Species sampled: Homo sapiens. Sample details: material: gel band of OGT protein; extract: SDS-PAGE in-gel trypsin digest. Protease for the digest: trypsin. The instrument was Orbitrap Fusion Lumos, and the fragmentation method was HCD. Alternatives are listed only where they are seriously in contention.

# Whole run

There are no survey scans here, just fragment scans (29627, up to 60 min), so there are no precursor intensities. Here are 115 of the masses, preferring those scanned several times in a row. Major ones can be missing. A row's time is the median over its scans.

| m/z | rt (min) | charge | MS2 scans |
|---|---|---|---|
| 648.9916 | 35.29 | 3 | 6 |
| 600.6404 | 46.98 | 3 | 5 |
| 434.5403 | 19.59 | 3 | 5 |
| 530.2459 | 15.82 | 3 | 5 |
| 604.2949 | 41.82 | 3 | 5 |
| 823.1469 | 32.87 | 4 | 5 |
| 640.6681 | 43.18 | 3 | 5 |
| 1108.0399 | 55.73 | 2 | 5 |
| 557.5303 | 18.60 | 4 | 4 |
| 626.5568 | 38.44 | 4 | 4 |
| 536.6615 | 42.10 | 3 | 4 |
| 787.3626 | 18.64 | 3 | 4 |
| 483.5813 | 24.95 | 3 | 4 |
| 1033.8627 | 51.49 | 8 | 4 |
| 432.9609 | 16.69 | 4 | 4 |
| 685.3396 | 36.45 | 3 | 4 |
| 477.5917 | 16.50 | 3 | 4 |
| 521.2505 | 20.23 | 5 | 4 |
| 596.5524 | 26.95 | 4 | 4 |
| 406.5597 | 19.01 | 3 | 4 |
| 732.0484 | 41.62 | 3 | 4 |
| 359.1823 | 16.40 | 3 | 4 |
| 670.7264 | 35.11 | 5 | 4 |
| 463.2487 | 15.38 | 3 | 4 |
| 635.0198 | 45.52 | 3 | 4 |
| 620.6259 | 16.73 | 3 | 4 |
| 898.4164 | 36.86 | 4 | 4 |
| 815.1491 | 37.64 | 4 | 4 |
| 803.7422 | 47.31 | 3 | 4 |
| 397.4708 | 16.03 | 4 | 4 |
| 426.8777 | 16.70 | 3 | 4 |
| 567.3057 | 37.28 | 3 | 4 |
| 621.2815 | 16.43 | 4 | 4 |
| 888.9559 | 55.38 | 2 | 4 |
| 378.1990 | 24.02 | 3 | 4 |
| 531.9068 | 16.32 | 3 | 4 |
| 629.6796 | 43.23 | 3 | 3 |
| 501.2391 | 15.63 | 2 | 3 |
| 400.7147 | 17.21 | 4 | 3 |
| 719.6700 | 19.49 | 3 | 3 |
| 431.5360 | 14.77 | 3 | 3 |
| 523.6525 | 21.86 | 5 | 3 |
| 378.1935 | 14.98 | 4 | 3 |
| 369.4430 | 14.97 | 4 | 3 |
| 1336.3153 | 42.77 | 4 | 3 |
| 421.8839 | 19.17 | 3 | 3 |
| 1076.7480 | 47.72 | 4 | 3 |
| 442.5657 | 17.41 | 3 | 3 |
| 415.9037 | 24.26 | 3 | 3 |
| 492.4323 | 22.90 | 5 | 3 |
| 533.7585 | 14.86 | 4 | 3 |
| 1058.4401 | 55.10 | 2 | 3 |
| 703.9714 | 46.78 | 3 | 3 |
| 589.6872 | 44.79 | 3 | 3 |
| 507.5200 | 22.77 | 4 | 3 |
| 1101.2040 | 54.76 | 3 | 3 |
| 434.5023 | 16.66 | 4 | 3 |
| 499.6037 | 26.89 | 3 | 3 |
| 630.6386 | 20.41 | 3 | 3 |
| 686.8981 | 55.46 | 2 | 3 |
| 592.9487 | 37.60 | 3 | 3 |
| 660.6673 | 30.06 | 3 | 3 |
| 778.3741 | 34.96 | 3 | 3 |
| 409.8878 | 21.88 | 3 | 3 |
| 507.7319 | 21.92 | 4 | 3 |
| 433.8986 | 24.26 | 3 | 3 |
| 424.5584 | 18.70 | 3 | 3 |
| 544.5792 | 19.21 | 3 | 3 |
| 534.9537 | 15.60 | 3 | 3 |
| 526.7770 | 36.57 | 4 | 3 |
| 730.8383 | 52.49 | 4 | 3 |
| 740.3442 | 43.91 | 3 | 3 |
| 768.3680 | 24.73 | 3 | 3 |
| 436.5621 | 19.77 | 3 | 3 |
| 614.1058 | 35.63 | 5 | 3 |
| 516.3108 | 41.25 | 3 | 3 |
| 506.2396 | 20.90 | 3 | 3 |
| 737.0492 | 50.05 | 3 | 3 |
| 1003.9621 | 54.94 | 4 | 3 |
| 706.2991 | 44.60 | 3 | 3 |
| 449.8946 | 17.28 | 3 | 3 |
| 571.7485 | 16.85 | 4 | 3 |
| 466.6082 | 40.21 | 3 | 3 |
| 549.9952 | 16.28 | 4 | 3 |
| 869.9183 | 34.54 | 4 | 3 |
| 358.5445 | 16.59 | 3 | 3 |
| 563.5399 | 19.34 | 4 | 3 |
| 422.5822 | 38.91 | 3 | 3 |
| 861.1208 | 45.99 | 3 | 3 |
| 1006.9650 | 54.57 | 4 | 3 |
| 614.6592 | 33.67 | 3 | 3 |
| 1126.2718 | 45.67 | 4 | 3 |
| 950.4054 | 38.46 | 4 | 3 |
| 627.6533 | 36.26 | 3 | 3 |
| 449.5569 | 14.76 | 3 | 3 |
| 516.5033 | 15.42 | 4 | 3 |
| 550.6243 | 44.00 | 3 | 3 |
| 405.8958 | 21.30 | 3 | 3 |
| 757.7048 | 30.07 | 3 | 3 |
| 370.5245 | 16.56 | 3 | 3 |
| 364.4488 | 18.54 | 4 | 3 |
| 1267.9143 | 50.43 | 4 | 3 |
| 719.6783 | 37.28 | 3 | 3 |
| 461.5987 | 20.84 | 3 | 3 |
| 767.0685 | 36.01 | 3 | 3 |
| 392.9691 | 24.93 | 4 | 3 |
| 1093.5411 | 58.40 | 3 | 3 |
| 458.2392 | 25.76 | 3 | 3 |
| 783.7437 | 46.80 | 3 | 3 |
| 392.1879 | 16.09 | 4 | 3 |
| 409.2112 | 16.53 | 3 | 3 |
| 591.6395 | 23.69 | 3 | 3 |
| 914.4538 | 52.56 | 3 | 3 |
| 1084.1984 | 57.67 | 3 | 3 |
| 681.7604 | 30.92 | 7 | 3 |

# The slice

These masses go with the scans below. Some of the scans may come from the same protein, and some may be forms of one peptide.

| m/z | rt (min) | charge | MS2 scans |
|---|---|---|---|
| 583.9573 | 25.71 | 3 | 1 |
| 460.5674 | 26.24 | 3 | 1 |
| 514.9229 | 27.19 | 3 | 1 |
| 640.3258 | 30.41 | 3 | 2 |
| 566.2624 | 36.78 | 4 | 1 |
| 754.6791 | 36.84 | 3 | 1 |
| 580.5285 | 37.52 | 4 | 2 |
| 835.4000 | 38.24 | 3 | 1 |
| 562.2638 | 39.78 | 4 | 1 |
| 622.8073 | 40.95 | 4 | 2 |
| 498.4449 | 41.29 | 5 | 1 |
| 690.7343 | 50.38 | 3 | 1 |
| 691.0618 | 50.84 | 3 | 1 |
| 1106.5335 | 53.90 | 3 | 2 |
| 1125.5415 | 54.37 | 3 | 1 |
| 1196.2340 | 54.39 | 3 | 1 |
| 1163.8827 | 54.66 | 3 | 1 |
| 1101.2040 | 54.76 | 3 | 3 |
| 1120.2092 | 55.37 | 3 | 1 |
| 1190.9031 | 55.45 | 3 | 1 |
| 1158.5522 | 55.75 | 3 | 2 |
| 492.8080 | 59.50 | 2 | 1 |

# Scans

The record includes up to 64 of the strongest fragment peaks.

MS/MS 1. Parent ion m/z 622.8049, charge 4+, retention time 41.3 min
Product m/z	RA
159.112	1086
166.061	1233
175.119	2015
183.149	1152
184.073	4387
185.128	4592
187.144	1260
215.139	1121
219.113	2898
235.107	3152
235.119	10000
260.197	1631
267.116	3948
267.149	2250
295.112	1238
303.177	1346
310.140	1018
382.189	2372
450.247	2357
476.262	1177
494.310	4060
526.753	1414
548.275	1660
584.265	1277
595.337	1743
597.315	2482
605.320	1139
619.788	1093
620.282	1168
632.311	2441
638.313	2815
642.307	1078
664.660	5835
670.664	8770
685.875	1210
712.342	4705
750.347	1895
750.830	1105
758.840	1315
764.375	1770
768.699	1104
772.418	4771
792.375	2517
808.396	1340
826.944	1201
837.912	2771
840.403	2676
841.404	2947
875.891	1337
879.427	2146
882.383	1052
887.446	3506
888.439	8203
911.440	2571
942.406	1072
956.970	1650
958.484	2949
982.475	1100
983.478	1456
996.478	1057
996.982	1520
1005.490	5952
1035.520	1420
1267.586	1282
Fragment assignments:
* 260.20 = y2 +LK
* 494.31 = y4 +PH
* 772.42 = y6 +MF
* 887.45 = y7 +N(+0.98)
* 958.48 = y8 +A
* 548.28 = y9(2+) +H
* 1267.59 = y11 +GD
* 764.38 = y13(2+) +FI
* 837.91 = y14(2+) +F
* 888.44 = y15(2+) +T
* 956.97 = y16(2+) +H
* 638.31 = y16(3+)
* 1005.49 = y17(2+) +P
* 670.66 = y17(3+)
* 768.70 = y19(3+) +YM
* 792.38 = y20(3+) +A
* 185.13 = b2 +LA
* 879.43 = y15-18(2+)
* 996.48 = y17-18(2+)
* 996.98 = y17-17(2+)
* 235.11 = internal AY
* 235.12 = internal PH
* 267.12 = internal YM-28
* 295.11 = internal YM
* 382.19 = internal FPH
Interpretation: LAYMPHTFFIGDHAN(+0.98)MFPHLK [very strong]

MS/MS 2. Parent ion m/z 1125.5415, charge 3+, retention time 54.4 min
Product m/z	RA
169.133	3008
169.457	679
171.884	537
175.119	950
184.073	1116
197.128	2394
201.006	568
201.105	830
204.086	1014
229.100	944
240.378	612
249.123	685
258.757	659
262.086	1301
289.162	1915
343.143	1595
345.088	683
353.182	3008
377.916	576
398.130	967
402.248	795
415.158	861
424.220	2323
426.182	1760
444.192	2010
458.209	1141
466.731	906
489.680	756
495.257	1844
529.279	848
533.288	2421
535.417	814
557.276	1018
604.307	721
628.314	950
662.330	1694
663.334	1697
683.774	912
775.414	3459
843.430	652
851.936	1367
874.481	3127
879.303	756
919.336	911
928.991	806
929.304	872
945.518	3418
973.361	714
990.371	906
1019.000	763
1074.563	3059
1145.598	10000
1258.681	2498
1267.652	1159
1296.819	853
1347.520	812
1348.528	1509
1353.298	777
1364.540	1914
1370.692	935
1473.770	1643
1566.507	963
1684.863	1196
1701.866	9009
Fragment assignments:
* 175.12 = y1 +R
* 289.16 = y2 +N
* 402.25 = y3 +I
* 533.29 = y4 +M
* 662.33 = y5 +E
* 775.41 = y6 +I
* 874.48 = y7 +V
* 945.52 = y8 +A
* 1074.56 = y9 +E
* 1145.60 = y10 +A
* 1258.68 = y11 +I
* 1473.77 = y13 +NT
* 1701.87 = y15 +PM
* 415.16 = b5
* 919.34 = b10
* 990.37 = b11 +A
* 1364.54 = b14 +LNM(+15.99)
* 1370.69 = y25-18(2+)
* 398.13 = b5-17
* 1347.52 = b14-17
* 169.13 = internal PV-28
* 197.13 = internal PV
* 201.11 = internal PM-28
* 229.10 = internal PM
* 262.09 = internal NM(+15.99)
* 343.14 = internal PMN
* 444.19 = internal PMNT
* 458.21 = internal NM(+15.99)PV
* 557.28 = internal PMNTI
* 628.31 = internal PMNTIA
Interpretation: GGDNADSSNTALNM(+15.99)PVIPMNTIAEAVIEMINR [very strong]

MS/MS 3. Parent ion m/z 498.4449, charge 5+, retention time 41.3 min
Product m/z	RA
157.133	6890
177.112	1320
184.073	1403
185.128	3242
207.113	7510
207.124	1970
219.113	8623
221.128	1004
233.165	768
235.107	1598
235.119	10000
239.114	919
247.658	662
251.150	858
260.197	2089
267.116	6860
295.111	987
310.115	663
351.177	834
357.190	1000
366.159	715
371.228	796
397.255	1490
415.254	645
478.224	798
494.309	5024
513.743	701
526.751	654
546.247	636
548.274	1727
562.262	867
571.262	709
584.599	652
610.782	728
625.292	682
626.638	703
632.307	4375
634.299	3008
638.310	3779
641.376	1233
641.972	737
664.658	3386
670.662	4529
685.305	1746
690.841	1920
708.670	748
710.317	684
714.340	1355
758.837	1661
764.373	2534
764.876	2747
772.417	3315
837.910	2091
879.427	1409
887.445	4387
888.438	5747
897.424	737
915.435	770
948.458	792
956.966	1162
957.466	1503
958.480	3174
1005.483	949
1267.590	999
The same neutral mass as scan 1, in a different charge state and at about the same time. Shared peaks include scan 1's y11, y13(2+), y14(2+), y15(2+), y16(2+), y16(3+), y17(2+) and y17(3+).
Fragment assignments:
* 260.20 = y2 +LK
* 397.26 = y3 +H
* 494.31 = y4 +P
* 247.66 = y4(2+)
* 641.38 = y5 +F
* 772.42 = y6 +M
* 887.45 = y7 +N(+0.98)
* 958.48 = y8 +A
* 548.27 = y9(2+) +H
* 1267.59 = y11 +GD
* 634.30 = y11(2+)
* 690.84 = y12(2+) +I
* 764.37 = y13(2+) +F
* 837.91 = y14(2+) +F
* 888.44 = y15(2+) +T
* 956.97 = y16(2+) +H
* 638.31 = y16(3+)
* 1005.48 = y17(2+) +P
* 670.66 = y17(3+)
* 714.34 = y18(3+) +M
* 185.13 = b2 +LA
* 625.29 = y11-18(2+)
* 879.43 = y15-18(2+)
* 948.46 = y16-17(2+)
* 157.13 = a2
* 207.11 = internal AY-28
* 207.12 = internal PH-28
* 235.11 = internal AY
* 235.12 = internal PH
* 239.11 = internal HT
* 251.15 = internal HL
* 267.12 = internal YM-28
* 295.11 = internal YM
* 310.12 = internal GDH
* 366.16 = internal MPH
* 764.88 = y13(2+)+i
* 957.47 = y16(2+)+i
Interpretation: LAYMPHTFFIGDHAN(+0.98)MFPHLK [very strong]

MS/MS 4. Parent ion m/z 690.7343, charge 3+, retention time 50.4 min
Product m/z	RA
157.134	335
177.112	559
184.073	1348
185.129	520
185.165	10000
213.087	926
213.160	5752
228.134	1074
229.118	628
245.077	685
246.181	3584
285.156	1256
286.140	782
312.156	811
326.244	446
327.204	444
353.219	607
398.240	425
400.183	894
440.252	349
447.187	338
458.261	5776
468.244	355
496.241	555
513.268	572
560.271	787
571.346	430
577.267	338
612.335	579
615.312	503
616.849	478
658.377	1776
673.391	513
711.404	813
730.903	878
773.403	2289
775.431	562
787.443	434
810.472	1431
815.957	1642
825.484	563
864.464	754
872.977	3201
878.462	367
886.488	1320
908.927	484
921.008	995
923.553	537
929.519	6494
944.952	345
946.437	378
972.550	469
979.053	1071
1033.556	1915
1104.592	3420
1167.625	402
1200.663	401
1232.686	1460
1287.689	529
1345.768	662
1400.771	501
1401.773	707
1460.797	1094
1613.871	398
Fragment assignments:
* 246.18 = y2 +VK
* 458.26 = y4 +PD
* 571.35 = y5 +L
* 658.38 = y6 +S
* 773.40 = y7 +D
* 886.49 = y8 +L
* 1033.56 = y9 +F
* 1104.59 = y10 +A
* 1232.69 = y11 +K
* 616.85 = y11(2+)
* 1345.77 = y12 +L
* 673.39 = y12(2+)
* 1460.80 = y13 +D
* 730.90 = y13(2+)
* 787.44 = y14(2+) +I
* 815.96 = y15(2+) +G
* 872.98 = y16(2+) +N
* 929.52 = y17(2+) +L
* 979.05 = y18(2+) +V
* 213.16 = b2 +IV
* 326.24 = b3 +L
* 440.25 = y4-18
* 1613.87 = y15-17
* 864.46 = y16-17(2+)
* 921.01 = y17-17(2+)
* 185.17 = a2
* 213.09 = internal PD
* 228.13 = internal LN
* 229.12 = internal ID
* 285.16 = internal LNG
* 286.14 = internal GID
* 312.16 = internal PDV
* 327.20 = internal VLN
* 398.24 = internal LNGI
* 400.18 = internal NGID
Interpretation: IVLNGIDLKAFLDSLPDVK [very strong]

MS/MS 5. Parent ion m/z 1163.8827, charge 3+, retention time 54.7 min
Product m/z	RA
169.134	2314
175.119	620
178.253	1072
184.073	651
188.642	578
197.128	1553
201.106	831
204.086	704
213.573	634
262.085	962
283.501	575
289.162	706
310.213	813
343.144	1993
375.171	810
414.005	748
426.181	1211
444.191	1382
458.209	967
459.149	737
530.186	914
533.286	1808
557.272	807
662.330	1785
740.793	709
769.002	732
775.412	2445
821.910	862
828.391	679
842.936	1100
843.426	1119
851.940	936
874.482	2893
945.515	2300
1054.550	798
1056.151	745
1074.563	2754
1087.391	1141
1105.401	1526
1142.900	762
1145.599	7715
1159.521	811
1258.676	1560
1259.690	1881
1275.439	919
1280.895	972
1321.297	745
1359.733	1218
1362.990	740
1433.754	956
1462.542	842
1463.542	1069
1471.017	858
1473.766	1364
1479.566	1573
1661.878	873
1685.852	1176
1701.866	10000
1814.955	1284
Against scan 2, this peptide measures about 115.02 Da heavier. The peaks in common include scan 2's y6, y7, y8, y9, y10, y11, y13 and y15. Moved by the same mass: that scan's b5 to 530.19 (b6 here), b11 to 1105.40 (b12 here), b14 to 1479.57 (b15 here).
Fragment assignments:
* 175.12 = y1 +R
* 289.16 = y2 +N
* 533.29 = y4 +MI
* 662.33 = y5 +E
* 775.41 = y6 +I
* 874.48 = y7 +V
* 945.52 = y8 +A
* 1074.56 = y9 +E
* 1145.60 = y10 +A
* 1258.68 = y11 +I
* 1359.73 = y12 +T
* 1473.77 = y13 +N
* 1701.87 = y15 +PM
* 1814.96 = y16 +I
* 459.15 = b5
* 530.19 = b6 +A
* 1105.40 = b12
* 1479.57 = b15 +LNM(+15.99)
* 1087.39 = b12-18
* 1462.54 = b15-17
* 169.13 = internal PV-28
* 197.13 = internal PV
* 262.09 = internal NM(+15.99)
* 310.21 = internal PVI
* 343.14 = internal PMN
* 375.17 = internal LNM(+15.99)
* 444.19 = internal PMNT
* 458.21 = internal NM(+15.99)PV
* 557.27 = internal PMNTI
* 1259.69 = y11+i
* 1463.54 = b15-17+i
Interpretation: DGGDNADSSNTALNM(+15.99)PVIPMNTIAEAVIEMINR [very strong]

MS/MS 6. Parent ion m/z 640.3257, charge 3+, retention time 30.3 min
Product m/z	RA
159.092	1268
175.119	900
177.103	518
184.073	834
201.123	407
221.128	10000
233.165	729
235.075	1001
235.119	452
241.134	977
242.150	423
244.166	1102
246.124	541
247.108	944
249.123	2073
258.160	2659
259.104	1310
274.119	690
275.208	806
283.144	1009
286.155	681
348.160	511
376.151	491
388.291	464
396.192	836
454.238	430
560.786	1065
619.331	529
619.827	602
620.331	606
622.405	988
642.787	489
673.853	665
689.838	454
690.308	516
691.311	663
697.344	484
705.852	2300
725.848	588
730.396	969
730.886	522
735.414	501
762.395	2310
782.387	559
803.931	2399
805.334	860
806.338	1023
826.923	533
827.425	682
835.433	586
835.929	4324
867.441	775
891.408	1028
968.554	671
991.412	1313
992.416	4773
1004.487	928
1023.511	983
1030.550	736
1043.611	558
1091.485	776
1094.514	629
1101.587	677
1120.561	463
Fragment assignments:
* 275.21 = y2 +KK
* 388.29 = y3 +L
* 622.41 = y5 +PH
* 1030.55 = y8 +NM(+15.99)F
* 1101.59 = y9 +A
* 619.83 = y10(2+) +H
* 705.85 = y12(2+) +GD
* 762.40 = y13(2+) +I
* 835.93 = y14(2+) +F
* 249.12 = b2 +TF
* 396.19 = b3 +F
* 673.85 = y12-64(2+)
* 697.34 = y12-17(2+)
* 730.40 = y13-64(2+)
* 803.93 = y14-64(2+)
* 826.92 = y14-18(2+)
* 221.13 = a2
* 620.33 = y10(2+)+i
* 827.43 = y14-18(2+)+i
Interpretation: TFFIGDHANM(+15.99)FPHLKK [very strong]

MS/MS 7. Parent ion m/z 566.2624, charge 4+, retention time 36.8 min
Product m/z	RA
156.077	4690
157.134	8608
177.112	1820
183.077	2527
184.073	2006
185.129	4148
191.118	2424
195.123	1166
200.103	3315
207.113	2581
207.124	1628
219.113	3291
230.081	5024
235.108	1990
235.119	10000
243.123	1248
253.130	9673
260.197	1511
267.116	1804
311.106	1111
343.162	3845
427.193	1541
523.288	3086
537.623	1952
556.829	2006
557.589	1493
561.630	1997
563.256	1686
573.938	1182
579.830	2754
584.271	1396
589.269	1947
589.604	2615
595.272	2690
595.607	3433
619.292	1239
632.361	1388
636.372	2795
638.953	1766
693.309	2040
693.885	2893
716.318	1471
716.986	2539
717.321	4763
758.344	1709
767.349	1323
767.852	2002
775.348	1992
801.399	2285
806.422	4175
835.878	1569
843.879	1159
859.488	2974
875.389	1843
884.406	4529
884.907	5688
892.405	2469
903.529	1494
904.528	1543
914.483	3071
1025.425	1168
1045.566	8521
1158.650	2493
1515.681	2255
Compared with scan 1, the neutral mass is about 226.17 Da lighter. The peaks in common include scan 1's b2. Moved by the same mass, divided by the ion's charge: scan 1's y19(3+) to 693.31 (y17(3+) here), y20(3+) to 716.99 (y18(3+) here).
Fragment assignments:
* 156.08 = y1 +H
* 253.13 = y2 +P
* 716.32 = y6
* 427.19 = y7(2+) +H
* 1025.43 = y9 +GD
* 767.35 = y13(2+)
* 835.88 = y14(2+) +H
* 557.59 = y14(3+)
* 884.41 = y15(2+) +P
* 638.95 = y16(3+) +M(+15.99)
* 693.31 = y17(3+) +Y
* 716.99 = y18(3+) +A
* 185.13 = b2 +LA
* 235.12 = y2-18
* 1515.68 = y13-18
* 758.34 = y13-18(2+)
* 157.13 = a2
* 717.32 = y18(3+)+i
* 767.85 = y13(2+)+i
* 884.91 = y15(2+)+i
Interpretation: LAYM(+15.99)PHTFFIGDHANMFPH [strong]; else LAYMPH(+15.99)TFFIGDHANMFPH [very weak]
The doubt is over which residue is modified.

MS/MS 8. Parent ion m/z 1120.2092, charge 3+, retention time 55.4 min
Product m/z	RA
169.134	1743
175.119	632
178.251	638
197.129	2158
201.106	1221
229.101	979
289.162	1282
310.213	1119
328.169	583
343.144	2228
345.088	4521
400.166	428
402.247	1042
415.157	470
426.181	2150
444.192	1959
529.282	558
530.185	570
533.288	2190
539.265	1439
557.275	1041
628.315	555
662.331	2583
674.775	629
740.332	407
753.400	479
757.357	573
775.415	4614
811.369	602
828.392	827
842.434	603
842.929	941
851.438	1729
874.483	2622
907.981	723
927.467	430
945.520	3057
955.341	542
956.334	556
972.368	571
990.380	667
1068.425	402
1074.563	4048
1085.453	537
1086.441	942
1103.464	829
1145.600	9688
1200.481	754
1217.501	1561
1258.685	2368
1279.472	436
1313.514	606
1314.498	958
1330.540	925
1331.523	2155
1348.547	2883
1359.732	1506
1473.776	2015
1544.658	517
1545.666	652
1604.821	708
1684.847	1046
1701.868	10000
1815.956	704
Against scan 2, the neutral mass is about 16.00 Da lighter. Shared peaks include scan 2's y6, y7, y8, y9, y10, y11, y13 and y15. Moved by the same mass: scan 2's b14 to 1348.55.
Fragment assignments:
* 175.12 = y1 +R
* 289.16 = y2 +N
* 402.25 = y3 +I
* 533.29 = y4 +M
* 662.33 = y5 +E
* 775.42 = y6 +I
* 874.48 = y7 +V
* 945.52 = y8 +A
* 1074.56 = y9 +E
* 1145.60 = y10 +A
* 1258.69 = y11 +I
* 1359.73 = y12 +T
* 1473.78 = y13 +N
* 1604.82 = y14 +M
* 1701.87 = y15 +P
* 851.44 = y15(2+)
* 907.98 = y16(2+) +I
* 415.16 = b5
* 530.19 = b6 +D
* 990.38 = b11
* 1103.46 = b12 +L
* 1217.50 = b13 +N
* 1348.55 = b14 +M
* 1544.66 = b16 +PV
* 1684.85 = y15-17
* 842.43 = y15-18(2+)
* 842.93 = y15-17(2+)
* 972.37 = b11-18
* 1085.45 = b12-18
* 1086.44 = b12-17
* 1200.48 = b13-17
* 1330.54 = b14-18
* 1331.52 = b14-17
* 169.13 = internal PV-28
* 197.13 = internal PV
* 201.11 = internal MP-28
* 229.10 = internal MP
* 310.21 = internal PVI
* 328.17 = internal MPV
* 343.14 = internal NMP
* 444.19 = internal PMNT
* 557.28 = internal PMNTI
* 628.32 = internal PMNTIA
* 1545.67 = b16+i
Interpretation: GGDNADSSNTALNMPVIPMNTIAEAVIEMINR [very strong]

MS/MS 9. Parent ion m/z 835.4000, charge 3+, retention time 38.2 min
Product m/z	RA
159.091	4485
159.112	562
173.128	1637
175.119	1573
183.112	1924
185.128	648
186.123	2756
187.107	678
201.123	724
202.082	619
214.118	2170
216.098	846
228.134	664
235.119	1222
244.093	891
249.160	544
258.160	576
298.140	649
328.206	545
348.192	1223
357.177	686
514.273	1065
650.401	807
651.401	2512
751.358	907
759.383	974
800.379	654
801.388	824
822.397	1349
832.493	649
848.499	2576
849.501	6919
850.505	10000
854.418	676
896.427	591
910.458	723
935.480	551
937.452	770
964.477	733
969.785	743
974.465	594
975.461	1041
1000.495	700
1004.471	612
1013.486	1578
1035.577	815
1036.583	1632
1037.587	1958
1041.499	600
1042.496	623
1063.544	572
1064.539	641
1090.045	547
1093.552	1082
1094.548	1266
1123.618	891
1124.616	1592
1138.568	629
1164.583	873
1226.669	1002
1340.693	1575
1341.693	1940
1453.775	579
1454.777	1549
Fragment assignments:
* 974.47 = y8
* 896.43 = y15(2+)
* 1013.49 = y17(2+) +PH
* 185.13 = b2 +LA
* 348.19 = b3 +Y
* 357.18 = b6(2+) +MPH
* 801.39 = b14(2+)
* 1004.47 = y17-18(2+)
Interpretation: LAYMPHTFFIGDHAN(+0.98)M(+15.99)FPHLK [very weak]

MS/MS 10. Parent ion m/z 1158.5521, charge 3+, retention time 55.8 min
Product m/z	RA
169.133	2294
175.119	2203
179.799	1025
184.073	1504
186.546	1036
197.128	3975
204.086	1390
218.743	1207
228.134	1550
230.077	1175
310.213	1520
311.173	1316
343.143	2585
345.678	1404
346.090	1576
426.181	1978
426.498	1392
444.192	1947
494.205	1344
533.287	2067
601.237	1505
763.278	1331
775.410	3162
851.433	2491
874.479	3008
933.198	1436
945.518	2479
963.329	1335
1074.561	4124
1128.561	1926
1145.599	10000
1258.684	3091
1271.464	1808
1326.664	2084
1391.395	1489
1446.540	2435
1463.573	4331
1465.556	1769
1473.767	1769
Compared with scan 5, this peptide measures about 15.99 Da lighter. The peaks in common include scan 5's y4, y6, y7, y8, y9, y10, y11 and y13. Moved by the same mass: that scan's b15 to 1463.57.
Fragment assignments:
* 175.12 = y1 +R
* 533.29 = y4 +MIN
* 775.41 = y6 +IE
* 874.48 = y7 +V
* 945.52 = y8 +A
* 1074.56 = y9 +E
* 1145.60 = y10 +A
* 1258.68 = y11 +I
* 1473.77 = y13 +NT
* 851.43 = y15(2+) +PM
* 230.08 = b3 +DGG
* 1463.57 = b15
* 1446.54 = b15-17
* 169.13 = internal PV-28
* 197.13 = internal PV
* 228.13 = internal LN
* 310.21 = internal PVI
* 343.14 = internal NMP
* 444.19 = internal PMNT
Interpretation: DGGDNADSSNTALNMPVIPMNTIAEAVIEMINR [strong]

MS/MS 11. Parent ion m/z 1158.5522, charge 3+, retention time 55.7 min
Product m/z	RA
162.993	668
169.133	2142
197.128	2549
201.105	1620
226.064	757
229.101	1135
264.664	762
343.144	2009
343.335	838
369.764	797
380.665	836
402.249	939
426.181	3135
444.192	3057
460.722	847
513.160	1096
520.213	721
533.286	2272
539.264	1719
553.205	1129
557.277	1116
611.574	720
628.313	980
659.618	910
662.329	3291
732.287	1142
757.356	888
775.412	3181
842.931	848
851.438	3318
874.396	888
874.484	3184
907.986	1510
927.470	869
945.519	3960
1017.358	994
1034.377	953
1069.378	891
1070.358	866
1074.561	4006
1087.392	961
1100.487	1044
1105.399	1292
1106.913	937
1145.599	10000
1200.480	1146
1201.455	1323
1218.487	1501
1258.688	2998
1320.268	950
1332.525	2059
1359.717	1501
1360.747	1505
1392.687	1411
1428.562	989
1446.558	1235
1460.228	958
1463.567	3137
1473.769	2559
The same precursor as scan 10 and at about the same time. Recurring here: that scan's y6, y7, y8, y9, y10, y11, y13 and y15(2+).
Fragment assignments:
* 402.25 = y3 +INR
* 533.29 = y4 +M
* 662.33 = y5 +E
* 775.41 = y6 +I
* 874.48 = y7 +V
* 945.52 = y8 +A
* 1074.56 = y9 +E
* 1145.60 = y10 +A
* 1258.69 = y11 +I
* 1359.72 = y12 +T
* 1473.77 = y13 +N
* 851.44 = y15(2+) +PM
* 907.99 = y16(2+) +I
* 1034.38 = b11
* 1105.40 = b12 +A
* 1218.49 = b13 +L
* 1332.53 = b14 +N
* 1463.57 = b15 +M
* 842.93 = y15-17(2+)
* 513.16 = b6-17
* 1087.39 = b12-18
* 1200.48 = b13-18
* 1201.46 = b13-17
* 1446.56 = b15-17
* 169.13 = internal PV-28
* 197.13 = internal PV
* 201.11 = internal MP-28
* 229.10 = internal MP
* 343.14 = internal NMP
* 444.19 = internal PMNT
* 557.28 = internal PMNTI
* 628.31 = internal PMNTIA
Interpretation: DGGDNADSSNTALNMPVIPMNTIAEAVIEMINR [very strong]

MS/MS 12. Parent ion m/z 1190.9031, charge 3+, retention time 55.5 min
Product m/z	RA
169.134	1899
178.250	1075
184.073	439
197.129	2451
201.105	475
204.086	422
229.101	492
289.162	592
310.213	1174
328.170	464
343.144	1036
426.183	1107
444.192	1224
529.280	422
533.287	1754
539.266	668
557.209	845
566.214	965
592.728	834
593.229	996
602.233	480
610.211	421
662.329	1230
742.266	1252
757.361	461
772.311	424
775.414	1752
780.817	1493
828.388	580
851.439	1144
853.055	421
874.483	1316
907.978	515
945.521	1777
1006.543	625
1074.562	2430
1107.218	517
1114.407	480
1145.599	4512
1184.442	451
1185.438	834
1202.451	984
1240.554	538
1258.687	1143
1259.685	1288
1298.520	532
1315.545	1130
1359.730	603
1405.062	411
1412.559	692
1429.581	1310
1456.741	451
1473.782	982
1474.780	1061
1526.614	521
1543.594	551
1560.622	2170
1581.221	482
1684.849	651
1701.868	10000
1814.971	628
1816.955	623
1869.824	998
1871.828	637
Compared with scan 11, the neutral mass is about 97.05 Da heavier. The peaks in common include that scan's y8, y9, y10, y11, y12, y13, y15(2+) and y16(2+). Moved by the same mass: that scan's b12 to 1202.45 (b13 here), b13 to 1315.55 (b14 here), b14 to 1429.58 (b15 here), b15 to 1560.62 (b16 here).
Fragment assignments:
* 289.16 = y2 +NR
* 533.29 = y4 +MI
* 662.33 = y5 +E
* 775.41 = y6 +I
* 874.48 = y7 +V
* 945.52 = y8 +A
* 1074.56 = y9 +E
* 1145.60 = y10 +A
* 1258.69 = y11 +I
* 1359.73 = y12 +T
* 1473.78 = y13 +N
* 1701.87 = y15 +PM
* 851.44 = y15(2+)
* 1814.97 = y16 +I
* 907.98 = y16(2+)
* 742.27 = b8
* 1202.45 = b13
* 1315.55 = b14 +L
* 1429.58 = b15 +N
* 1560.62 = b16 +M
* 1869.82 = b19 +PVI
* 1456.74 = y13-17
* 1684.85 = y15-17
* 610.21 = b7-17
* 1184.44 = b13-18
* 1185.44 = b13-17
* 1298.52 = b14-17
* 1412.56 = b15-17
* 1543.59 = b16-17
* 169.13 = internal PV-28
* 197.13 = internal PV
* 201.11 = internal MP-28
* 229.10 = internal MP
* 310.21 = internal PVI
* 328.17 = internal MPV
* 343.14 = internal NMP
* 444.19 = internal PMNT
* 1259.69 = y11+i
* 1474.78 = y13+i
Interpretation: PDGGDNADSSNTALNMPVIPMNTIAEAVIEMINR [very strong]

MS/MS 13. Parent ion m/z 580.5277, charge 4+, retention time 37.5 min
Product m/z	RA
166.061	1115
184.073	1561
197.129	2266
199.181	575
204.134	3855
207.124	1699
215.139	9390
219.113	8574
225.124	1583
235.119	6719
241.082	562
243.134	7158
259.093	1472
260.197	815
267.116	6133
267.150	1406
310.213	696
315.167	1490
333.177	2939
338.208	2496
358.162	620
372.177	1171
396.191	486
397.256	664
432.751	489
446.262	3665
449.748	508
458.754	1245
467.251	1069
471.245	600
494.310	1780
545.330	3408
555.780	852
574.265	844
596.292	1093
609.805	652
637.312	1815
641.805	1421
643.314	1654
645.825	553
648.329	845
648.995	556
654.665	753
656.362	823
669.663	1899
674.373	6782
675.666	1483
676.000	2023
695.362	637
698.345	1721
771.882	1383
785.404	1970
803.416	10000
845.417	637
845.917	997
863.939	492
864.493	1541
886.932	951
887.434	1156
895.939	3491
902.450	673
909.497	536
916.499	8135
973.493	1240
Compared with scan 3, this peptide measures about 169.11 Da lighter. Shared peaks include scan 3's y2, y3 and y4.
Fragment assignments:
* 260.20 = y2 +LK
* 397.26 = y3 +H
* 494.31 = y4 +P
* 902.45 = y7 +NM(+15.99)F
* 973.49 = y8 +A
* 555.78 = y9(2+) +H
* 641.81 = y11(2+) +GD
* 698.35 = y12(2+) +I
* 771.88 = y13(2+) +F
* 845.42 = y14(2+) +F
* 895.94 = y15(2+) +T
* 643.31 = y16(3+) +H
* 675.67 = y17(3+) +P
* 909.50 = y8-64
* 609.81 = y11-64(2+)
* 863.94 = y15-64(2+)
* 886.93 = y15-18(2+)
* 887.43 = y15-17(2+)
* 267.12 = a2
* 676.00 = y17(3+)+i
* 845.92 = y14(2+)+i
Interpretation: YMPHTFFIGDHANM(+15.99)FPHLK [very strong]

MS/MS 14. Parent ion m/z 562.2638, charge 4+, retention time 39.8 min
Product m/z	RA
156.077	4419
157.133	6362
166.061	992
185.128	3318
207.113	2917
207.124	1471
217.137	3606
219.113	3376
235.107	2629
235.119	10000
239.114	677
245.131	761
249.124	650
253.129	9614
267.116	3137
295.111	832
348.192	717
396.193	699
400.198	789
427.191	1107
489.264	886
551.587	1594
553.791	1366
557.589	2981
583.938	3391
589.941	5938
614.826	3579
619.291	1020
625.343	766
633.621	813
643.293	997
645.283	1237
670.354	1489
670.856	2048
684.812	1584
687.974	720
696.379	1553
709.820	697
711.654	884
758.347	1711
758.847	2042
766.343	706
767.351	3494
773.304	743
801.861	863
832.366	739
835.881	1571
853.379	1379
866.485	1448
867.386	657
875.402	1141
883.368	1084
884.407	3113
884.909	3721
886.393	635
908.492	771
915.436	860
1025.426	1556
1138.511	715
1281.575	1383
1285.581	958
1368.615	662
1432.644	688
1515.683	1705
Compared with scan 7, the neutral mass is about 15.99 Da lighter. The peaks in common include scan 7's y1, y2, y7(2+), y9, y13(2+), y14(2+), y14(3+) and y15(2+). Shifted by that mass, divided by the ion's charge: scan 7's y16(3+) to 633.62, y17(3+) to 687.97, y18(3+) to 711.65.
Fragment assignments:
* 156.08 = y1 +H
* 253.13 = y2 +P
* 400.20 = y3 +F
* 645.28 = y5 +NM
* 853.38 = y7 +HA
* 427.19 = y7(2+)
* 1025.43 = y9 +GD
* 1138.51 = y10 +I
* 1285.58 = y11 +F
* 643.29 = y11(2+)
* 1432.64 = y12 +F
* 767.35 = y13(2+) +T
* 835.88 = y14(2+) +H
* 557.59 = y14(3+)
* 884.41 = y15(2+) +P
* 589.94 = y15(3+)
* 633.62 = y16(3+) +M
* 687.97 = y17(3+) +Y
* 711.65 = y18(3+) +A
* 185.13 = b2 +LA
* 348.19 = b3 +Y
* 235.12 = y2-18
* 1515.68 = y13-18
* 758.35 = y13-18(2+)
* 875.40 = y15-18(2+)
* 157.13 = a2
* 207.11 = internal AY-28
* 235.11 = internal AY
* 239.11 = internal HT
* 249.12 = internal TF
* 267.12 = internal YM-28
* 295.11 = internal YM
* 396.19 = internal TFF
* 758.85 = y13-18(2+)+i
* 884.91 = y15(2+)+i
Interpretation: LAYMPHTFFIGDHANMFPH [very strong]

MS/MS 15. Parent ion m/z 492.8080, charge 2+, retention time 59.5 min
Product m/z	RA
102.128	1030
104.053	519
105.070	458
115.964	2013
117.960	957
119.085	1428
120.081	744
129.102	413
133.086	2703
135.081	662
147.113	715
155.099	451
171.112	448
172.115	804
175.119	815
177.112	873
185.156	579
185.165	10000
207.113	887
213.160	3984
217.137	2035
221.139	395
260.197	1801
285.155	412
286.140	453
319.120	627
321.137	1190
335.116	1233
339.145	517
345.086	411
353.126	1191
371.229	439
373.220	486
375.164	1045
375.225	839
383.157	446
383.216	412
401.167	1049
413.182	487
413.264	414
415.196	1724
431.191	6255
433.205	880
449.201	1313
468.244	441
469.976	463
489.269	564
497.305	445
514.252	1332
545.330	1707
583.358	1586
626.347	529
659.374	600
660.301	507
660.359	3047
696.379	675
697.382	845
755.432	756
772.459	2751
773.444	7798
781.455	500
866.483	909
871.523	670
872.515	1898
Fragment assignments:
* 147.11 = y1 +K
* 260.20 = y2 +L
* 375.23 = y3 +D
* 545.33 = y5 +GI
* 659.37 = y6 +N
* 772.46 = y7 +L
* 871.52 = y8 +V
* 213.16 = b2 +IV
* 497.31 = b5 +LNG
* 129.10 = y1-18
* 755.43 = y7-17
* 185.17 = a2
* 285.16 = internal LNG
* 286.14 = internal GID
Interpretation: IVLNGIDLK [very strong]

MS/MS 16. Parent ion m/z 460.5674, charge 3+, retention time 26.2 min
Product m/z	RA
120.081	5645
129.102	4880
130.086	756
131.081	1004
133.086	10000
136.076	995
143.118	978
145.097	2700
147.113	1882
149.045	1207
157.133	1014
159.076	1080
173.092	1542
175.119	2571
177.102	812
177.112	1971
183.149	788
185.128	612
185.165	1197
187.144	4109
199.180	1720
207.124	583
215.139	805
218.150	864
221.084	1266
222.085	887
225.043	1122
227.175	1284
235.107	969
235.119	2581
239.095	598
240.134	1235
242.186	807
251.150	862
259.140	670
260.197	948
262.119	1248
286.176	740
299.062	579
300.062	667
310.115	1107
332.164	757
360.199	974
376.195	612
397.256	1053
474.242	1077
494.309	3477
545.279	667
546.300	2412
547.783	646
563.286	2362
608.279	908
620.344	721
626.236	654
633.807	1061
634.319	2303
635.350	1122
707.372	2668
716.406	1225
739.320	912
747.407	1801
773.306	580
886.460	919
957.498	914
Against scan 13, this peptide measures about 939.40 Da lighter. Shared peaks include scan 13's y2, y3 and y4.
Fragment assignments:
* 147.11 = y1 +K
* 260.20 = y2 +L
* 397.26 = y3 +H
* 494.31 = y4 +P
* 886.46 = y7 +NMF
* 957.50 = y8 +A
* 547.78 = y9(2+) +H
* 633.81 = y11(2+) +GD
* 608.28 = b6
* 739.32 = b7 +M
* 129.10 = y1-18
* 130.09 = y1-17
* 242.19 = y2-18
* 143.12 = a2
* 310.12 = internal GDH
* 120.08 = F immonium
Interpretation: IGDHANMFPHLK [very strong]

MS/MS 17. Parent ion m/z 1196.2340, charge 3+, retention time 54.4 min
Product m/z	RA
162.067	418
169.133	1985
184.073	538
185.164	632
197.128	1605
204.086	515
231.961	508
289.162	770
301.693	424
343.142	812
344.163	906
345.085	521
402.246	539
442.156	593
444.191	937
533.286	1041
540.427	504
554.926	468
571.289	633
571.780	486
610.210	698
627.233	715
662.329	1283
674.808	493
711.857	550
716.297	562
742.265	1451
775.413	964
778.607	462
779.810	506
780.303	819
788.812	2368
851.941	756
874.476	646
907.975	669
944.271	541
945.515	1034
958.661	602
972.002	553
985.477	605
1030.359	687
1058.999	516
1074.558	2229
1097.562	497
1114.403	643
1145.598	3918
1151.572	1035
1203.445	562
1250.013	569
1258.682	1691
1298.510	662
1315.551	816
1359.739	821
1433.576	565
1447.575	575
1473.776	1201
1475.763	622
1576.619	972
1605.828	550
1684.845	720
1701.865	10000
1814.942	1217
Relative to scan 12, this peptide measures about 15.99 Da heavier. Recurring here: that scan's y9, y10, y11, y12, y13, y15, y16 and y16(2+). Moved by the same mass: that scan's b16 to 1576.62.
Fragment assignments:
* 289.16 = y2 +NR
* 402.25 = y3 +I
* 533.29 = y4 +M
* 662.33 = y5 +E
* 775.41 = y6 +I
* 874.48 = y7 +V
* 945.52 = y8 +A
* 1074.56 = y9 +E
* 1145.60 = y10 +A
* 1258.68 = y11 +I
* 1359.74 = y12 +T
* 1473.78 = y13 +N
* 1701.87 = y15 +PM
* 1814.94 = y16 +I
* 907.98 = y16(2+)
* 442.16 = b5
* 627.23 = b7 +NA
* 742.27 = b8 +D
* 1030.36 = b11 +SSN
* 1315.55 = b14 +TAL
* 1576.62 = b16 +NM(+15.99)
* 1684.85 = y15-17
* 610.21 = b7-17
* 1114.40 = b12-17
* 1298.51 = b14-17
* 169.13 = internal PV-28
* 197.13 = internal PV
* 343.14 = internal PMN
* 344.16 = internal M(+15.99)PV
* 444.19 = internal PMNT
Interpretation: PDGGDNADSSNTALNM(+15.99)PVIPMNTIAEAVIEMINR [very strong]

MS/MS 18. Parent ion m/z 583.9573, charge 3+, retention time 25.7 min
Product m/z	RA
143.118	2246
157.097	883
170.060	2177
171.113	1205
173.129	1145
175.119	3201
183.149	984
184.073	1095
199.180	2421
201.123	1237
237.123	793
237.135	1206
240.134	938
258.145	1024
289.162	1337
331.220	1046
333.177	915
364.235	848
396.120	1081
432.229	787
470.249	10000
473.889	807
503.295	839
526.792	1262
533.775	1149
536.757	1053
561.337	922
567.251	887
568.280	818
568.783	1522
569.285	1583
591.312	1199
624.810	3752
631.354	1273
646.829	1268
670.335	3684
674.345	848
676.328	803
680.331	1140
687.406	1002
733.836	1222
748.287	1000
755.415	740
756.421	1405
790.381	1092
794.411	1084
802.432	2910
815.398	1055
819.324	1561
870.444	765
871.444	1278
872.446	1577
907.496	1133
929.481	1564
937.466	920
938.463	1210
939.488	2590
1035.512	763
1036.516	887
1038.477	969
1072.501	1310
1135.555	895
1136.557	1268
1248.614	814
Fragment assignments:
* 175.12 = y1 +R
* 289.16 = y2 +N
* 567.25 = y4 +YD
* 680.33 = y5 +I
* 676.33 = y11(2+)
* 733.84 = y12(2+) +D
* 790.38 = y13(2+) +I
* 171.11 = b2 +AV
* 143.12 = a2
Interpretation: AVIDFKSN(+0.98)GHIYDNR [moderate]

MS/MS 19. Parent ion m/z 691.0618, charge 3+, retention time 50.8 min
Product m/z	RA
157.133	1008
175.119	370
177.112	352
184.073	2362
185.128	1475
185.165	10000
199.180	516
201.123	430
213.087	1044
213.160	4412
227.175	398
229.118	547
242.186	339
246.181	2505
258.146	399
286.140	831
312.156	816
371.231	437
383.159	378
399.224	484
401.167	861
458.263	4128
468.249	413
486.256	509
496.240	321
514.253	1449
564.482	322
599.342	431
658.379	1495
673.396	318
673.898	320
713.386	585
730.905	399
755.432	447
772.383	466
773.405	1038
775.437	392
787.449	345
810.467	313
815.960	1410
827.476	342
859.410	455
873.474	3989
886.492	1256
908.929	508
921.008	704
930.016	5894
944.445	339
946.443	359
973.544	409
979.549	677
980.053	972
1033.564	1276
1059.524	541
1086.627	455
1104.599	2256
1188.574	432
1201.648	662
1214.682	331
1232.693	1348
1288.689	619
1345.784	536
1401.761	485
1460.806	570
Relative to scan 4, the neutral mass is about 0.98 Da heavier. Shared peaks include that scan's y10, y11, y12, y12(2+), y13, y13(2+), y14(2+) and y15(2+). Shifted by that mass, divided by the ion's charge: scan 4's y16(2+) to 873.47, y17(2+) to 930.02, y18(2+) to 979.55.
Fragment assignments:
* 246.18 = y2 +VK
* 458.26 = y4 +PD
* 658.38 = y6 +SL
* 773.41 = y7 +D
* 886.49 = y8 +L
* 1033.56 = y9 +F
* 1104.60 = y10 +A
* 1232.69 = y11 +K
* 1345.78 = y12 +L
* 673.40 = y12(2+)
* 1460.81 = y13 +D
* 730.91 = y13(2+)
* 787.45 = y14(2+) +I
* 815.96 = y15(2+) +G
* 873.47 = y16(2+) +N(+0.98)
* 930.02 = y17(2+) +L
* 979.55 = y18(2+) +V
* 213.16 = b2 +IV
* 1214.68 = y11-18
* 921.01 = y17-18(2+)
* 185.17 = a2
* 201.12 = internal SL
* 213.09 = internal PD
* 229.12 = internal LN(+0.98)
* 242.19 = internal LK
* 286.14 = internal LN(+0.98)G
* 312.16 = internal PDV
* 399.22 = internal LN(+0.98)GI
* 401.17 = internal N(+0.98)GID
* 673.90 = y12(2+)+i
* 980.05 = y18(2+)+i
Interpretation: IVLN(+0.98)GIDLKAFLDSLPDVK [very strong]

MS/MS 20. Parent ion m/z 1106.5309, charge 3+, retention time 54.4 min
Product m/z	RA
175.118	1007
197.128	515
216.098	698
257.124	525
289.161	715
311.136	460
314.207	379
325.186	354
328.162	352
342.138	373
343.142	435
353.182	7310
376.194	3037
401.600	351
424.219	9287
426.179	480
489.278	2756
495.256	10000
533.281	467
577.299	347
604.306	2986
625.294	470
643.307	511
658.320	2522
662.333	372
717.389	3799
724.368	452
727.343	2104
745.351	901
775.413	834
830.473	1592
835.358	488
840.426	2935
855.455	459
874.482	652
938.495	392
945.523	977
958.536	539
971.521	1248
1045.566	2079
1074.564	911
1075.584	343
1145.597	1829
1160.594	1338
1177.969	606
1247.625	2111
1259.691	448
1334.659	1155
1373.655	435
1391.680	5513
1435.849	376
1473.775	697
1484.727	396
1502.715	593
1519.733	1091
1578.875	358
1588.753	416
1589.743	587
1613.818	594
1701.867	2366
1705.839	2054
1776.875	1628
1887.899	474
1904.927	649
Against scan 2, the neutral mass is about 57.03 Da lighter. Shared peaks include that scan's y5, y6, y7, y8, y9, y10, y13 and y15.
Fragment assignments:
* 175.12 = y1 +R
* 289.16 = y2 +N
* 533.28 = y4 +MI
* 662.33 = y5 +E
* 775.41 = y6 +I
* 874.48 = y7 +V
* 945.52 = y8 +A
* 1074.56 = y9 +E
* 1145.60 = y10 +A
* 1473.78 = y13 +NTI
* 1701.87 = y15 +PM
Interpretation: GDNADSSNTALNM(+15.99)PVIPMNTIAEAVIEMINR [strong]

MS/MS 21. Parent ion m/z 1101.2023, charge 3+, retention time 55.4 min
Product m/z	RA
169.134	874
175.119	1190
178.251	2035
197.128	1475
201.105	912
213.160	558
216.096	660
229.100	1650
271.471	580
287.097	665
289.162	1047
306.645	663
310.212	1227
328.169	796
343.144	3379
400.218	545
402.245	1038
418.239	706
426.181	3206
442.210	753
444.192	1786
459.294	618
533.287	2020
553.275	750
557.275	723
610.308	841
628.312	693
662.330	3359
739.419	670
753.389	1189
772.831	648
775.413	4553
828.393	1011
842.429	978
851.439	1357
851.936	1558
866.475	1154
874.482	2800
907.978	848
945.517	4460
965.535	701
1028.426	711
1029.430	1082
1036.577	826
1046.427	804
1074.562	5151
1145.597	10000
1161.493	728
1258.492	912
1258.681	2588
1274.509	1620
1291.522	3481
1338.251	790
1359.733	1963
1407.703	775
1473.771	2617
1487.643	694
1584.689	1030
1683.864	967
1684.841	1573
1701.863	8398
Against scan 20, this peptide measures about 15.99 Da lighter. Recurring here: that scan's y5, y6, y7, y8, y9, y10, y13 and y15.
Fragment assignments:
* 175.12 = y1 +R
* 289.16 = y2 +N
* 402.25 = y3 +I
* 533.29 = y4 +M
* 662.33 = y5 +E
* 775.41 = y6 +I
* 874.48 = y7 +V
* 945.52 = y8 +A
* 1074.56 = y9 +E
* 1145.60 = y10 +A
* 1258.68 = y11 +I
* 1359.73 = y12 +T
* 1473.77 = y13 +N
* 1701.86 = y15 +PM
* 851.44 = y15(2+)
* 907.98 = y16(2+) +I
* 287.10 = b3 +GDN
* 1291.52 = b13
* 1487.64 = b15 +PV
* 1683.86 = y15-18
* 1684.84 = y15-17
* 842.43 = y15-18(2+)
* 1028.43 = b11-18
* 169.13 = internal PV-28
* 197.13 = internal PV
* 201.11 = internal MP-28
* 213.16 = internal VI
* 216.10 = internal NT
* 229.10 = internal MP
* 310.21 = internal PVI
* 328.17 = internal MPV
* 343.14 = internal NMP
* 400.22 = internal NTAL
* 442.21 = internal NMPV
* 444.19 = internal PMNT
* 557.28 = internal PMNTI
* 628.31 = internal PMNTIA
* 851.94 = y15(2+)+i
Interpretation: GDNADSSNTALNMPVIPMNTIAEAVIEMINR [very strong]

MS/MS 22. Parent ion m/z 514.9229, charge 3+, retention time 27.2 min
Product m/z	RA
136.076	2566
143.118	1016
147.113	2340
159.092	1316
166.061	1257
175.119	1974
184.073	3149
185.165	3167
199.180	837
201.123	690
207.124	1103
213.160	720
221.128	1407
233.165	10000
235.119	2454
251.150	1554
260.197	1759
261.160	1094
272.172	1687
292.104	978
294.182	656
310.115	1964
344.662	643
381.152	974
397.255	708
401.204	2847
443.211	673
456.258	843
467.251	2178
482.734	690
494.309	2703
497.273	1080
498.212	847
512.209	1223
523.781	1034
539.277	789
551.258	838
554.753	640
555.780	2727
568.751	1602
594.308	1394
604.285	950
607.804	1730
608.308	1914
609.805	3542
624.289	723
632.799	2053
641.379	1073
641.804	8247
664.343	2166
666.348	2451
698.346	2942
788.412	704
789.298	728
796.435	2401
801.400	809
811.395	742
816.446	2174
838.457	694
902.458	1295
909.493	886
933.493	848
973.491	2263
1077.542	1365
Relative to scan 13, this peptide measures about 776.33 Da lighter. The peaks in common include scan 13's y2, y3, y4, y7, y8, y9(2+), y11(2+) and y12(2+).
Fragment assignments:
* 147.11 = y1 +K
* 260.20 = y2 +L
* 397.26 = y3 +H
* 494.31 = y4 +P
* 641.38 = y5 +F
* 788.41 = y6 +M(+15.99)
* 902.46 = y7 +N
* 973.49 = y8 +A
* 555.78 = y9(2+) +H
* 641.80 = y11(2+) +GD
* 698.35 = y12(2+) +I
* 261.16 = b2 +FI
* 838.46 = y7-64
* 909.49 = y8-64
* 523.78 = y9-64(2+)
* 604.29 = y10-18(2+)
* 609.81 = y11-64(2+)
* 632.80 = y11-18(2+)
* 666.35 = y12-64(2+)
* 233.17 = a2
* 310.12 = internal GDH
* 381.15 = internal GDHA
Interpretation: FIGDHANM(+15.99)FPHLK [very strong]

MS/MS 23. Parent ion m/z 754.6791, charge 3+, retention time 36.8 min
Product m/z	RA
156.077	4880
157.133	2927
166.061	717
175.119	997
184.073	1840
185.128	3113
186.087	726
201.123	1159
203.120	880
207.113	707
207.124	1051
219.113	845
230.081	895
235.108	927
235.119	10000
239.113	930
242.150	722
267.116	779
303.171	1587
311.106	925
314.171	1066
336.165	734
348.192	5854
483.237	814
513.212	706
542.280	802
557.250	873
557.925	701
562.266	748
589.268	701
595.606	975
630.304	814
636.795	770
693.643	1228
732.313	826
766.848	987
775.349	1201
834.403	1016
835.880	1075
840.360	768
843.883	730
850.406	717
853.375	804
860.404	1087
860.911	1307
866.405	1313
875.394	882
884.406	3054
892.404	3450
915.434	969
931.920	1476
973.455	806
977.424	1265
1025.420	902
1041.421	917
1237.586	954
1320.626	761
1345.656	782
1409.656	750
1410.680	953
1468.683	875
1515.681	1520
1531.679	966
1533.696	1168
The same neutral mass as scan 7, in a different charge state and at about the same time. Shared peaks include scan 7's b2, y1, y9, y14(2+) and y15(2+).
Fragment assignments:
* 156.08 = y1 +H
* 853.38 = y7
* 1025.42 = y9 +GD
* 513.21 = y9(2+)
* 1533.70 = y13
* 835.88 = y14(2+) +H
* 884.41 = y15(2+) +P
* 185.13 = b2 +LA
* 348.19 = b3 +Y
* 1409.66 = b12
* 866.41 = b15(2+) +HAN
* 931.92 = b16(2+) +M
* 235.12 = y2-18
* 1515.68 = y13-18
* 875.39 = y15-18(2+)
* 1345.66 = b12-64
* 157.13 = a2
* 336.17 = internal PHT
* 483.24 = internal PHTF
* 630.30 = internal PHTFF
Interpretation: LAYM(+15.99)PHTFFIGDHANMFPH [strong]

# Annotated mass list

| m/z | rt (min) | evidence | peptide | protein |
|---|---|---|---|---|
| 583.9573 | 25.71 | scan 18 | AVIDFKSN(+0.98)GHIYDNR (uncertain) | OGT, if the peptide is right |
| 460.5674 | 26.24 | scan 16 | IGDHANMFPHLK | OGT |
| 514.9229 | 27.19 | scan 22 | FIGDHANM(+15.99)FPHLK | OGT |
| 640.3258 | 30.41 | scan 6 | TFFIGDHANM(+15.99)FPHLKK | OGT |
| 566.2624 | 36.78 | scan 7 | LAYM(+15.99)PHTFFIGDHANMFPH (site uncertain) | OGT |
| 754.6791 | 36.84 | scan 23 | LAYM(+15.99)PHTFFIGDHANMFPH | OGT |
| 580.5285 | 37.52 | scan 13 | YMPHTFFIGDHANM(+15.99)FPHLK | OGT |
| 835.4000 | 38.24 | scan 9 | LAYMPHTFFIGDHAN(+0.98)M(+15.99)FPHLK (only a guess) | OGT, if the peptide is right |
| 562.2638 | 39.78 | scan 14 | LAYMPHTFFIGDHANMFPH | OGT |
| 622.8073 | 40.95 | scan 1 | LAYMPHTFFIGDHAN(+0.98)MFPHLK | OGT |
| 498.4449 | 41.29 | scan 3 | LAYMPHTFFIGDHAN(+0.98)MFPHLK | OGT |
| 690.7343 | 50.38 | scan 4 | IVLNGIDLKAFLDSLPDVK | OGT |
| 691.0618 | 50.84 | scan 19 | IVLN(+0.98)GIDLKAFLDSLPDVK | OGT |
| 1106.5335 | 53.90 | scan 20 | GDNADSSNTALNM(+15.99)PVIPMNTIAEAVIEMINR | OGT |
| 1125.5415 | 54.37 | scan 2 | GGDNADSSNTALNM(+15.99)PVIPMNTIAEAVIEMINR | OGT |
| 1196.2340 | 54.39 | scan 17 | PDGGDNADSSNTALNM(+15.99)PVIPMNTIAEAVIEMINR | OGT |
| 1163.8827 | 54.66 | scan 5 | DGGDNADSSNTALNM(+15.99)PVIPMNTIAEAVIEMINR | OGT |
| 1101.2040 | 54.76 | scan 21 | GDNADSSNTALNMPVIPMNTIAEAVIEMINR | OGT |
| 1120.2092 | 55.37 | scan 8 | GGDNADSSNTALNMPVIPMNTIAEAVIEMINR | OGT |
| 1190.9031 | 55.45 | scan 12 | PDGGDNADSSNTALNMPVIPMNTIAEAVIEMINR | OGT |
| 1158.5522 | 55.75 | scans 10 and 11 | DGGDNADSSNTALNMPVIPMNTIAEAVIEMINR | OGT |
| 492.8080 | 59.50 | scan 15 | IVLNGIDLK | OGT |

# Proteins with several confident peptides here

- Scans 1, 2, 3, 4, 5, 6, 7, 8, 10, 11, 12, 13, 14, 15, 16, 17, 19, 20, 21, 22 and 23: 12 peptides of UDP-N-acetylglucosamine--peptide N-acetylglucosaminyltransferase 110 kDa subunit (OGT, O15294). These scans cover residues 696-717, 734-752 and 759-792 of its 1046 residues. Scans 9 and 18 may belong here too.